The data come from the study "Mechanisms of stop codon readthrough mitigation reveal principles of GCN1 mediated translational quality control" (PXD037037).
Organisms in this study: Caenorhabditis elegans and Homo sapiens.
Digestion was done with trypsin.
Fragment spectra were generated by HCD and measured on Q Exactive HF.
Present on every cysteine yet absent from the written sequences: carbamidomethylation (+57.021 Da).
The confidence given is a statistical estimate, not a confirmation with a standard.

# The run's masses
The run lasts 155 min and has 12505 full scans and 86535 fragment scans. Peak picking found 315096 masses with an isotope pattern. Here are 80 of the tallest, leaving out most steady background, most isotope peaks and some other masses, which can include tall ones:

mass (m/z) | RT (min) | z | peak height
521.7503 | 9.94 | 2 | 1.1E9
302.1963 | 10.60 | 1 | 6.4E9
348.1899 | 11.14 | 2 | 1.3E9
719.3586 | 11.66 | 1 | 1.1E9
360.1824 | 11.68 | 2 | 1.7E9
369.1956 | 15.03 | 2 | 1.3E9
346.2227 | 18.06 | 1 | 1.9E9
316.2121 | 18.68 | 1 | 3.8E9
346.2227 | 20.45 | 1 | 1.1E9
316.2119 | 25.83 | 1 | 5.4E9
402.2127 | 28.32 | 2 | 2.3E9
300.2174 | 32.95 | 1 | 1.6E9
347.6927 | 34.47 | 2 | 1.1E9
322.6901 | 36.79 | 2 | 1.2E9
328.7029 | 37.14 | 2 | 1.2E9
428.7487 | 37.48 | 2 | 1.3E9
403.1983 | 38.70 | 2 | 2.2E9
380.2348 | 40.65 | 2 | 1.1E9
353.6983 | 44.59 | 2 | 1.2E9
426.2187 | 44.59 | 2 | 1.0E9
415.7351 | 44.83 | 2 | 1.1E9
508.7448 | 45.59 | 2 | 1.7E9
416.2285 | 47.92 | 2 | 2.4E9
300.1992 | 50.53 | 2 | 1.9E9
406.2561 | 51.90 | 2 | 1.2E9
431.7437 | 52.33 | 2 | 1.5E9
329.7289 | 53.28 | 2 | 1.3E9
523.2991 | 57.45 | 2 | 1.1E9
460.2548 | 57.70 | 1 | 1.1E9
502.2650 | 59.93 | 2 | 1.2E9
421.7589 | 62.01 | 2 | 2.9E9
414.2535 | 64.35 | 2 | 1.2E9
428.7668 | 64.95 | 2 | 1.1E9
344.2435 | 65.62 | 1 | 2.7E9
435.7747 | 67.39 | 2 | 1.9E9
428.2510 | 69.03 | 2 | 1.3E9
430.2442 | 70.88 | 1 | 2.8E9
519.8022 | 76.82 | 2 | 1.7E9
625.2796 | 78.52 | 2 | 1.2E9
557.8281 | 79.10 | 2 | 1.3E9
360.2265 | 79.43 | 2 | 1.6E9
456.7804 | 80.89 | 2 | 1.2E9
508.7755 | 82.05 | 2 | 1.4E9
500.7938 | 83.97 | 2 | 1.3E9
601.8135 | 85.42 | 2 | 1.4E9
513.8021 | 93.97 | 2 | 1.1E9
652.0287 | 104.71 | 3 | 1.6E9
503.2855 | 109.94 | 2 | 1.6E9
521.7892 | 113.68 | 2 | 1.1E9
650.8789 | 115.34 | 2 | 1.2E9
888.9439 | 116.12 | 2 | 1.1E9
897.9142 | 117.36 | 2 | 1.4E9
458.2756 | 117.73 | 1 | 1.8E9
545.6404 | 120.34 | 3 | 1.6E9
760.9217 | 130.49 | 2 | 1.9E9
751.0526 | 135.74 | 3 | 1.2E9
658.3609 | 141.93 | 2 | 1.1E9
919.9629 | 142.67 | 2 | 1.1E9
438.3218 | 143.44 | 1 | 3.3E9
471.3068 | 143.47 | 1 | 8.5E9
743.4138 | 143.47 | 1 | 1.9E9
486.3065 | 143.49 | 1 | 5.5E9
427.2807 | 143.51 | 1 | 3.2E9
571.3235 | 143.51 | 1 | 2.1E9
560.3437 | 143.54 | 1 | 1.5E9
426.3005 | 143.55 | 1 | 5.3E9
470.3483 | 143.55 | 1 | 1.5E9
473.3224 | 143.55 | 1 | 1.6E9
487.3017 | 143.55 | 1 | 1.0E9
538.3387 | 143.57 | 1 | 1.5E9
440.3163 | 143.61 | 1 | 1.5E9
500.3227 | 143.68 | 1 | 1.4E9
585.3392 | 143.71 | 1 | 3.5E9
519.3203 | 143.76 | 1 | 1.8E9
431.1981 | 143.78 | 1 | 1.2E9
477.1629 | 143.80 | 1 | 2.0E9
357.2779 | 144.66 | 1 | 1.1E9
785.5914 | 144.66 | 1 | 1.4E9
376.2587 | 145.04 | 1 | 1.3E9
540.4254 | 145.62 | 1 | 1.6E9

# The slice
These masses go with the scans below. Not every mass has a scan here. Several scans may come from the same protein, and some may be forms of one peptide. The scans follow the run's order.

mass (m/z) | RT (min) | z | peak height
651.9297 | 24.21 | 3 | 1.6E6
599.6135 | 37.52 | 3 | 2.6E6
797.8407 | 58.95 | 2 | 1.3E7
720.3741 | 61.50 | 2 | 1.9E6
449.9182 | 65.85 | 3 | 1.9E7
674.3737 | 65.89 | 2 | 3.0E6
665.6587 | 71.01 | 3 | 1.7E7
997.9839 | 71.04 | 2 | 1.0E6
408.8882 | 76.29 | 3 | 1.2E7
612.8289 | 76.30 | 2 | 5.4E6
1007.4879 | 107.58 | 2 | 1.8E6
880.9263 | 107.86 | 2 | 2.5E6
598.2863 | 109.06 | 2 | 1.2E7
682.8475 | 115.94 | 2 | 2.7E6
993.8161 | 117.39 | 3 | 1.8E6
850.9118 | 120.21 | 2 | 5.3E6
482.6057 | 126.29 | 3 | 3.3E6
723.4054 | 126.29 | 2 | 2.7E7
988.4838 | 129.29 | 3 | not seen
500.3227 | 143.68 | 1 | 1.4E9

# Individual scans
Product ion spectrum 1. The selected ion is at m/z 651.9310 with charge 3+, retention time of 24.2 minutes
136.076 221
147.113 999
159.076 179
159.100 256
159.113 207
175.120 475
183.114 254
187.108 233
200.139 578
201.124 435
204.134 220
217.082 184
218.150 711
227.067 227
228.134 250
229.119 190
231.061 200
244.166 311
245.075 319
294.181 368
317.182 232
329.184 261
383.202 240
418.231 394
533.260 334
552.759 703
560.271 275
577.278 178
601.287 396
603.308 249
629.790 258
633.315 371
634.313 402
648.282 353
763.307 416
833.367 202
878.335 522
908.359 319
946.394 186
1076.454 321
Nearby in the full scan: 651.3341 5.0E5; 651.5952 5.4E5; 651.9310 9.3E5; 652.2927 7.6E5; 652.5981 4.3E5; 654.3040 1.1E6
Assignment: unidentified

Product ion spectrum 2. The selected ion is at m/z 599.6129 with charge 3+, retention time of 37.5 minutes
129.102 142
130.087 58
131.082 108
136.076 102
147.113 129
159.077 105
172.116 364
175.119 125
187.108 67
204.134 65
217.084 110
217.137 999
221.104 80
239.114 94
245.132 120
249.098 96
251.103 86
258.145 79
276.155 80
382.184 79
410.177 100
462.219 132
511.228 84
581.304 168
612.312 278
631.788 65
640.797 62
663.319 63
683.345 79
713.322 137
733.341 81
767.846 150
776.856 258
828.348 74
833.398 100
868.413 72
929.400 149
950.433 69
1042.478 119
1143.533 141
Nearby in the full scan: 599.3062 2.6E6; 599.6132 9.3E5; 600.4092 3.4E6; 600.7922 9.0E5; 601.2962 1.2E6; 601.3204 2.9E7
Assignment: MLSAGGHTLTDGGHGEEK [confident]
From: Innexin (inx-15, O61786)
What each peak is: y1 at 147.11 | y2 at 276.16 | y4 at 462.22 | y7 at 713.32 | y8 at 828.35 | y9 at 929.40 | y10 at 1042.48 | y11 at 1143.53 | y12²⁺ at 640.80 | y15²⁺ at 733.34 | y16²⁺ at 776.86 | y17²⁺ at 833.40 | b2 at 245.13 | y1-H2O at 129.10 | y1-NH3 at 130.09 | y2-H2O at 258.15 | y12-H2O²⁺ at 631.79 | y16-H2O²⁺ at 767.85 | a2 at 217.14 | SA-CO internal at 131.08 | SA internal at 159.08 | TD internal at 217.08 | HT-H2O internal at 221.10 | HT internal at 239.11

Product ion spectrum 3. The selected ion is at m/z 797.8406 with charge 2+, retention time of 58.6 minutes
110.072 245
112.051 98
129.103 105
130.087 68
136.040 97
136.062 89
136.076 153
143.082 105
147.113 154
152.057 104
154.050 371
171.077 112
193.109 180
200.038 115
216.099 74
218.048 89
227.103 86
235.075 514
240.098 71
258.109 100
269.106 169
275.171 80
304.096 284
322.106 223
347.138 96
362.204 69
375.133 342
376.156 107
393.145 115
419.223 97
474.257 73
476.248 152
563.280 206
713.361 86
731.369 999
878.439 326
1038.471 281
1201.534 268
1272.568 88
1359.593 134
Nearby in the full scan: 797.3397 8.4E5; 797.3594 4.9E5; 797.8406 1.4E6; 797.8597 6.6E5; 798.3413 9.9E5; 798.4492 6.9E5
Assignment: no confident match
Part of the spectrum fits: SM(ox)SAYCFPASGGSGAK, 2+, precursor 797.34. Ions: y1 at 147.11 | b2 at 235.08 | y3 at 275.17 | b3 at 322.11 | y4 at 362.20 | b4 at 393.15 | y5 at 419.22 | y6 at 476.25 | y7 at 563.28 | y9 at 731.37 | y10 at 878.44 | y11 at 1038.47 | y12 at 1201.53 | y13 at 1272.57 | y14 at 1359.59

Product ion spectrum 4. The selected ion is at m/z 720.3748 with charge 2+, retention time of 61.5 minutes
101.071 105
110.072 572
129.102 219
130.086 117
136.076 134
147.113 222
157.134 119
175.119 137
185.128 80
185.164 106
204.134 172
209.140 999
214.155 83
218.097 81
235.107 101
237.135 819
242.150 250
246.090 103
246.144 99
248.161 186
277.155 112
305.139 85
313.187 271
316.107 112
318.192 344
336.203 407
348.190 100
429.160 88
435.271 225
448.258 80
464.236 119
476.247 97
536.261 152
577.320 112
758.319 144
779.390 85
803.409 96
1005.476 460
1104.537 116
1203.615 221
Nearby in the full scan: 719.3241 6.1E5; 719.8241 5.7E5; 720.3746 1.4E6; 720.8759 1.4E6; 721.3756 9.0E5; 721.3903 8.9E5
Assignment: HVVVPESDLTDTK [confident]
From: DNA polymerase delta subunit 3 (CELE_R04F11.3, Q21730)
What each peak is: y1 at 147.11 | y2 at 248.16 | y4 at 464.24 | y5 at 577.32 | y9 at 1005.48 | y10 at 1104.54 | y11 at 1203.62 | b2 at 237.14 | b3 at 336.20 | b4 at 435.27 | y1-H2O at 129.10 | y1-NH3 at 130.09 | b3-H2O at 318.19 | a2 at 209.14 | PESD internal at 429.16 | imm(H) at 110.07

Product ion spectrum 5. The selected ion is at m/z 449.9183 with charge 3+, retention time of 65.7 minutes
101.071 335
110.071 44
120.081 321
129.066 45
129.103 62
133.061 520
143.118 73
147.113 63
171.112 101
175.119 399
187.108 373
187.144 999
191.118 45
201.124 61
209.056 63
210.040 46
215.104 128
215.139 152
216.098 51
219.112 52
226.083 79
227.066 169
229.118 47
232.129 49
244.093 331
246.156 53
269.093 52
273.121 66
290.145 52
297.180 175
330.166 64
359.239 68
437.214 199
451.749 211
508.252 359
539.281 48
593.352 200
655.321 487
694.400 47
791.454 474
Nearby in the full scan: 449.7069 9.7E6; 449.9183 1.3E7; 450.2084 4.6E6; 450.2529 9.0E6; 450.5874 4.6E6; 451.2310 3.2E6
Assignment: TLDVQPTPHLAR [confident]
From: Tr-type G domain-containing protein (eftu-2, Q23463)
What each peak is: y1 at 175.12 | y2 at 246.16 | y3 at 359.24 | y5 at 593.35 | y5²⁺ at 297.18 | y6 at 694.40 | y7 at 791.45 | b2 at 215.14 | b3 at 330.17 | y8-NH3²⁺ at 451.75 | b5-H2O at 539.28 | a2 at 187.14 | DV-CO internal at 187.11 | LD-CO internal at 201.12 | DV internal at 215.10 | LD internal at 229.12 | imm(Q) at 101.07 | imm(H) at 110.07

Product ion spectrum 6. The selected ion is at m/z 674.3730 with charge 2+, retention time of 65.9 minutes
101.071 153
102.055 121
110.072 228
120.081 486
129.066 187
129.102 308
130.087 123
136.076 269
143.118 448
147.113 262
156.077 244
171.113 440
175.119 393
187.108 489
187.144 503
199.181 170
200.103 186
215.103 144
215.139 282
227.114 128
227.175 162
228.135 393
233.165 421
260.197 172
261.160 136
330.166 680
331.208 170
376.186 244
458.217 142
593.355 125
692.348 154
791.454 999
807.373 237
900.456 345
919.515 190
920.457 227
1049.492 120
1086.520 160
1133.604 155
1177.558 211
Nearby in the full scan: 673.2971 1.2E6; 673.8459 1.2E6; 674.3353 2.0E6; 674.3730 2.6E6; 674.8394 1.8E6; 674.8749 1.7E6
The same neutral mass as scan 5, in a different charge state and at about the same time. Recurring here: that scan's b2, b3, y1, y5 and y7.
Assignment: TLDVQPTPHLAR [confident]
From: Tr-type G domain-containing protein (eftu-2, Q23463)
What each peak is: y1 at 175.12 | y5 at 593.36 | y7 at 791.45 | y8 at 919.52 | y10 at 1133.60 | b2 at 215.14 | b3 at 330.17 | a2 at 187.14 | imm(Q) at 101.07 | imm(H) at 110.07
Likely interfering peptide: VAGAELDTSEDLK, 2+, precursor 674.34. Ions: y1 at 147.11 | b2 at 171.11 | b3 at 228.14 | y2 at 260.20 | y6 at 692.35 | y7 at 807.37 | y8 at 920.46 | y11 at 1177.56

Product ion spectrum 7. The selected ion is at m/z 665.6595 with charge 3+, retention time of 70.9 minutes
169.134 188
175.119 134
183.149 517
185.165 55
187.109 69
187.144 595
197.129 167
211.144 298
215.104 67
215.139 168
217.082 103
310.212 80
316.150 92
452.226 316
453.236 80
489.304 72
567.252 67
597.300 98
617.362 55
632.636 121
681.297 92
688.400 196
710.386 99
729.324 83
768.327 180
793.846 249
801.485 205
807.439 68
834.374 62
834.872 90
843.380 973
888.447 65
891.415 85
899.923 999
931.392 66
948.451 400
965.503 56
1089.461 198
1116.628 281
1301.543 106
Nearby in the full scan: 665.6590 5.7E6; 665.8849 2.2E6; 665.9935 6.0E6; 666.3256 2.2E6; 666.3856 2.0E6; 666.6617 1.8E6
Assignment: VPLVERPDGTYSNDYNR [confident]
From: Innexin (inx-15, O61786)
What each peak is: y1 at 175.12 | y3 at 452.23 | y4 at 567.25 | y5 at 681.30 | y6 at 768.33 | y7 at 931.39 | y9 at 1089.46 | y11 at 1301.54 | y12²⁺ at 729.32 | y13²⁺ at 793.85 | y14²⁺ at 843.38 | y15²⁺ at 899.92 | y16²⁺ at 948.45 | y16³⁺ at 632.64 | b2 at 197.13 | b3 at 310.21 | y14-H2O²⁺ at 834.37 | y14-NH3²⁺ at 834.87 | y15-NH3²⁺ at 891.42 | a2 at 169.13 | PL-CO internal at 183.15 | PL internal at 211.14

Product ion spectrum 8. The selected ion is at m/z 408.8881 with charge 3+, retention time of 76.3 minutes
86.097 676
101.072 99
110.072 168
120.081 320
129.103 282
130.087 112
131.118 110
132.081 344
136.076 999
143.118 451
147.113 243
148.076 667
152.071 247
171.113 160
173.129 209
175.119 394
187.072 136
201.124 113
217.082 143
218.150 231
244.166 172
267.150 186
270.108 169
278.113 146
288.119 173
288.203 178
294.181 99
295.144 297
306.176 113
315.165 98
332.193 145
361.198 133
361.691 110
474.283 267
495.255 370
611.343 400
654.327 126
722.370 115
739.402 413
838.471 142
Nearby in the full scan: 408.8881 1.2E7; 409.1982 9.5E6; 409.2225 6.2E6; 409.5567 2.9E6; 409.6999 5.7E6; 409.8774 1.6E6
Assignment: VADTVQHWLR [confident]
From: Transmembrane protein 245 (CELE_M01F1.4, Q21453)
What each peak is: y1 at 175.12 | y2 at 288.20 | y3 at 474.28 | y4 at 611.34 | y4²⁺ at 306.18 | y5 at 739.40 | y6 at 838.47 | b2 at 171.11 | y5-NH3 at 722.37 | y5-NH3²⁺ at 361.69 | a2 at 143.12 | ADT-H2O internal at 270.11 | ADT internal at 288.12 | imm(L/I) at 86.10 | imm(Q) at 101.07 | imm(H) at 110.07

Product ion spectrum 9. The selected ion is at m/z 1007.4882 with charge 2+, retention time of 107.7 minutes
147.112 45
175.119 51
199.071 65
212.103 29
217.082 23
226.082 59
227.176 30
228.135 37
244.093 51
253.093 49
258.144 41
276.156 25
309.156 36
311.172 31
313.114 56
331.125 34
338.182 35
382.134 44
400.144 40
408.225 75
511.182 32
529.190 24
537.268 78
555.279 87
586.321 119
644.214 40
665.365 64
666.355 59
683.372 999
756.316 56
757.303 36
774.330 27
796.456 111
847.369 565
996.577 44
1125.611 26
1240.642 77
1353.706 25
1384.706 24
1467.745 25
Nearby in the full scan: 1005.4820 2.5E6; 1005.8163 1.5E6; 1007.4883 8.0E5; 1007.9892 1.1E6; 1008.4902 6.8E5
Assignment: ENSSENLDESILPPNVEK [confident]
From: Transmembrane protein 245 (CELE_M01F1.4, Q21453)
What each peak is: y1 at 147.11 | y2 at 276.16 | y5 at 586.32 | y6 at 683.37 | y7 at 796.46 | y9 at 996.58 | y10 at 1125.61 | y11 at 1240.64 | y12 at 1353.71 | y13 at 1467.75 | b2 at 244.09 | b3 at 331.13 | b7 at 774.33 | y2-H2O at 258.14 | y6-H2O at 665.37 | y6-NH3 at 666.36 | b2-H2O at 226.08 | b3-H2O at 313.11 | b4-H2O at 400.14 | b5-H2O at 529.19 | b6-NH3 at 644.21 | b7-H2O at 756.32 | b7-NH3 at 757.30 | SE-H2O internal at 199.07 | PN internal at 212.10 | SE internal at 217.08 | IL internal at 227.18 | NL internal at 228.14 | PPN internal at 309.16 | PNV internal at 311.17 | PPNV internal at 408.23 | PPNVE internal at 537.27

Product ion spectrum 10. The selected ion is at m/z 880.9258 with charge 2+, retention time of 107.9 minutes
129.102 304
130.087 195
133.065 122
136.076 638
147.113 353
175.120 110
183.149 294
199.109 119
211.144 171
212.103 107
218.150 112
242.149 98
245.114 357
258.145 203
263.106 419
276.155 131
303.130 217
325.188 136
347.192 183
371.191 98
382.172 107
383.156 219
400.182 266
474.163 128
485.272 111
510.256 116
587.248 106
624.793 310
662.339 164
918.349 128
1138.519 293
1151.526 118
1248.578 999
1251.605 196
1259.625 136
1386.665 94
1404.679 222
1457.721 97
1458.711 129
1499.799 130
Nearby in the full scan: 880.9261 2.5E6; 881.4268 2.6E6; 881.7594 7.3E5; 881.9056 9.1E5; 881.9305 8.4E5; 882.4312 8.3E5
Assignment: TSNPLPSCEITDDLAK [fairly confident]
From: Xylosyltransferase sqv-6 (sqv-6, Q965Q8)
What each peak is: y1 at 147.11 | y2 at 218.15 | y6 at 662.34 | y10 at 1151.53 | y11 at 1248.58 | y11²⁺ at 624.79 | y13 at 1458.71 | b3 at 303.13 | b4 at 400.18 | y1-H2O at 129.10 | y1-NH3 at 130.09 | b4-H2O at 382.17 | b4-NH3 at 383.16 | NPL internal at 325.19 | PSCE internal at 474.16 | PSCEI internal at 587.25
Likely interfering peptide: RFGFEEGSVELYAEK, 2+, precursor 880.94. Ions: y2 at 276.16 | y3 at 347.19 | y4 at 510.26 | b10 at 1138.52 | b11 at 1251.61

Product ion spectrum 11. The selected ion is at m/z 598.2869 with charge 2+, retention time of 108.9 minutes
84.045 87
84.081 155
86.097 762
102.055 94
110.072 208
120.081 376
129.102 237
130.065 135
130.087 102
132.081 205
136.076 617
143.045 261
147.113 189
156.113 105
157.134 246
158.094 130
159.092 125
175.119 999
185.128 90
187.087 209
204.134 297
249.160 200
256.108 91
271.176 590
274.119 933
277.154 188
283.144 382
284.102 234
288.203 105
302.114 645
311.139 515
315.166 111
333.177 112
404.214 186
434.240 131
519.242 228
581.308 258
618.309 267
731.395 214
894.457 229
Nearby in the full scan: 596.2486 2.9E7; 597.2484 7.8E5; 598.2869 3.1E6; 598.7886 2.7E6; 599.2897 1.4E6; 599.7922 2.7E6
Assignment: no peptide assigned

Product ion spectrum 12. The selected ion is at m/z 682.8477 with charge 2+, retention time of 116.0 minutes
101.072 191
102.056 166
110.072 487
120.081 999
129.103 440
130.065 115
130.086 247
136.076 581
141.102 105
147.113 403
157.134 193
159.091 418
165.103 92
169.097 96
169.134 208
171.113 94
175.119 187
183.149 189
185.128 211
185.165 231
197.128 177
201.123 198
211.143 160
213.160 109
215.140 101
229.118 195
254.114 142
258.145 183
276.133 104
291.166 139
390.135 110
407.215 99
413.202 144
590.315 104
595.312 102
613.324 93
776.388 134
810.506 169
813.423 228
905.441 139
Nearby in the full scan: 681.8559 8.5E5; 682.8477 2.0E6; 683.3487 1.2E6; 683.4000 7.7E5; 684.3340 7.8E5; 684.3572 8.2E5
Assignment: IAFQEWSENLK [confident]
From: HECT domain-containing protein (herc-1, Q9BL11)
What each peak is: y1 at 147.11 | y5 at 590.32 | y6 at 776.39 | y7 at 905.44 | b2 at 185.13 | y1-H2O at 129.10 | y1-NH3 at 130.09 | a2 at 157.13 | imm(Q) at 101.07 | imm(E) at 102.06 | imm(F) at 120.08 | imm(W) at 159.09

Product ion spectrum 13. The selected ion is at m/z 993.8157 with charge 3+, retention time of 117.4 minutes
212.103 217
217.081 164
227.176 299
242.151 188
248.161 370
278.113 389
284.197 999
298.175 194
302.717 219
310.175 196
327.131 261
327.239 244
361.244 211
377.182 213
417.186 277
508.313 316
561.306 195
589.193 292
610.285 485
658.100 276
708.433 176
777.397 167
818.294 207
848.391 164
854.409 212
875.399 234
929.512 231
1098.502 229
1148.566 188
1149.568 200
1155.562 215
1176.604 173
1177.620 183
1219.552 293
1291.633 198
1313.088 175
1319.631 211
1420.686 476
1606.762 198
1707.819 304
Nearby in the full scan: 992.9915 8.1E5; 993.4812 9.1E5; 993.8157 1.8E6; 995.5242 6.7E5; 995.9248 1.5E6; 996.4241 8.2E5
Assignment: IIGAPNDM(ox)DGTAVTSVTCGEQHTVFLTK picked at isotope +1 [leaning]; alternatively IIGAP(ox)NDMDGTAVTSVTCGEQHTVFLTK picked at isotope +1 [doubtful]
The doubt is over which residue is modified.
From: HECT domain-containing protein (herc-1, Q9BL11)
What each peak is for the first candidate: y2 at 248.16 | y3 at 361.24 | y4 at 508.31 | y6 at 708.43 | y11 at 1319.63 | y12 at 1420.69 | y15 at 1707.82 | y15²⁺ at 854.41 | b2 at 227.18 | b3 at 284.20 | IGA internal at 242.15 | PND internal at 327.13 | PNDM(ox)D internal at 589.19

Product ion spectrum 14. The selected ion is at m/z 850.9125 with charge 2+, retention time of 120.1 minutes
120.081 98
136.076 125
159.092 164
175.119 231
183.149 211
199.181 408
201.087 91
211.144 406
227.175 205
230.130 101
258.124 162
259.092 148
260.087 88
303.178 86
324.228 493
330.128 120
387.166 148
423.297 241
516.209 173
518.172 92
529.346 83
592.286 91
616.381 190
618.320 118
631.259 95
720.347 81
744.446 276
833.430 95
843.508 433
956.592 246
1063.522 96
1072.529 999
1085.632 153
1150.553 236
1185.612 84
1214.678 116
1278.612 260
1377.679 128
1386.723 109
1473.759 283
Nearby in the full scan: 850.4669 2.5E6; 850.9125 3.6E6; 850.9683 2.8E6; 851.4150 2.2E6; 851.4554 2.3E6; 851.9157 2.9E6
Assignment: WAEEIPLEDVSEQR [confident]
From: Serine/threonine-protein phosphatase 2A activator (CELE_Y71H2AM.20, Q9BL35)
What each peak is: y1 at 175.12 | y2 at 303.18 | y5 at 618.32 | y9 at 1072.53 | y10 at 1185.61 | b2 at 258.12 | b3 at 387.17 | b4 at 516.21 | a2 at 230.13 | IPL internal at 324.23 | AEE internal at 330.13 | imm(W) at 159.09

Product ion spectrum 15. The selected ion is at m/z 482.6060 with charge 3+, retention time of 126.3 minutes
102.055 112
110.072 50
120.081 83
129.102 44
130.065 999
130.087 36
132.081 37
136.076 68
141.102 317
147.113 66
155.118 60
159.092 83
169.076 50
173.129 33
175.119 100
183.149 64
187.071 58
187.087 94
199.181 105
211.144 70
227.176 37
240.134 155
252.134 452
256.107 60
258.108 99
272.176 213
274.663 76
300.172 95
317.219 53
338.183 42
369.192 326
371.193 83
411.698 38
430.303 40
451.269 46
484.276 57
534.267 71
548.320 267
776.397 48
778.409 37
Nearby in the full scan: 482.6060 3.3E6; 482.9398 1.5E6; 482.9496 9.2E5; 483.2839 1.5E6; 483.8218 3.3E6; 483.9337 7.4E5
Assignment: LLDAAIATEPLYR [confident]
From: Tr-type G domain-containing protein (eftu-2, Q23463)
What each peak is: y1 at 175.12 | y2 at 338.18 | y3 at 451.27 | y4 at 548.32 | y4²⁺ at 274.66 | y6 at 778.41 | b2 at 227.18 | b5 at 484.28 | a2 at 199.18 | imm(E) at 102.06 | imm(Y) at 136.08
Likely interfering peptide: FRETIELQIGLK, 3+, precursor 482.95. Ions: y1 at 147.11 | y3 at 317.22 | y4 at 430.30 | b4 at 534.27 | b6 at 776.40

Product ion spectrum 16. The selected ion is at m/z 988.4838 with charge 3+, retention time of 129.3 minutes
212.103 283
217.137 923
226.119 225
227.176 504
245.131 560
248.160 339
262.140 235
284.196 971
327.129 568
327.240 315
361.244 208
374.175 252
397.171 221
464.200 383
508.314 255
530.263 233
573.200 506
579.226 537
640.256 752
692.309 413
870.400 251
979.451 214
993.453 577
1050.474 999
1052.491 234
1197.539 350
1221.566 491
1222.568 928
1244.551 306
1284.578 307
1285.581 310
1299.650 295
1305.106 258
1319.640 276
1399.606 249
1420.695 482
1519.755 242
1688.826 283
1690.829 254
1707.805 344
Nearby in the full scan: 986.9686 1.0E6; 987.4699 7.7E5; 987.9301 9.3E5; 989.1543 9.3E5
Assignment: IIGAPNDMDGTAVTSVTCGEQHTVFLTK picked at isotope +1 [fairly confident]
From: HECT domain-containing protein (herc-1, Q9BL11)
What each peak is: y2 at 248.16 | y3 at 361.24 | y4 at 508.31 | y11 at 1319.64 | y12 at 1420.70 | y13 at 1519.76 | b2 at 227.18 | b3 at 284.20 | GAP internal at 226.12 | PND internal at 327.13 | PNDMD internal at 573.20

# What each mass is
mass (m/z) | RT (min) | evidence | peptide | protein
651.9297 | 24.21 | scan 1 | unassigned | -
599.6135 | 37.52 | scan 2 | MLSAGGHTLTDGGHGEEK | inx-15
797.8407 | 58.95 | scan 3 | unassigned | -
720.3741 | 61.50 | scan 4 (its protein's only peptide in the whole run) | HVVVPESDLTDTK | DNA polymerase delta subunit 3 (Q21730) (rests on one peptide)
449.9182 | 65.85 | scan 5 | TLDVQPTPHLAR | eftu-2
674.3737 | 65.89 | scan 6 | TLDVQPTPHLAR | eftu-2
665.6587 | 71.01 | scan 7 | VPLVERPDGTYSNDYNR | inx-15
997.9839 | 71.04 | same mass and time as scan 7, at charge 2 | VPLVERPDGTYSNDYNR | inx-15
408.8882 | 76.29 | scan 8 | VADTVQHWLR | Transmembrane protein 245 (Q21453)
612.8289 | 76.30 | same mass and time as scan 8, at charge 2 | VADTVQHWLR | Transmembrane protein 245 (Q21453)
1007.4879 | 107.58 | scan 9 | ENSSENLDESILPPNVEK | Transmembrane protein 245 (Q21453)
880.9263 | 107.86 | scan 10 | TSNPLPSCEITDDLAK | sqv-6
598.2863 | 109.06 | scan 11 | unassigned | -
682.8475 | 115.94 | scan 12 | IAFQEWSENLK | herc-1
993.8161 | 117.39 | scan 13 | IIGAPNDM(ox)DGTAVTSVTCGEQHTVFLTK picked at isotope +1 (site uncertain) | herc-1
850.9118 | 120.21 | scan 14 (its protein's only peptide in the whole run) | WAEEIPLEDVSEQR | Serine/threonine-protein phosphatase 2A activator (Q9BL35) (rests on one peptide)
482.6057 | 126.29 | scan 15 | LLDAAIATEPLYR | eftu-2
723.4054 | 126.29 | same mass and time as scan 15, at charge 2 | LLDAAIATEPLYR | eftu-2
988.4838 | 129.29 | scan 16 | IIGAPNDMDGTAVTSVTCGEQHTVFLTK picked at isotope +1 | herc-1
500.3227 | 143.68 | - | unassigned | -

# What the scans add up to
- Scans 2 and 7: 2 peptides of Innexin (inx-15, O61786). These scans cover residues 308-342 of its 382 residues.
- Scans 5, 6 and 15: 2 peptides of Tr-type G domain-containing protein (eftu-2, Q23463). These scans cover residues 795-807 and 924-935 of its 974 residues.
- Scans 8 and 9: 2 peptides of Transmembrane protein 245 (CELE_M01F1.4, Q21453). These scans cover residues 73-82 and 247-264 of its 808 residues.
- Scans 12, 13 and 16: 2 peptides of HECT domain-containing protein (herc-1, Q9BL11). These scans cover residues 31-58 and 469-479 of its 1019 residues.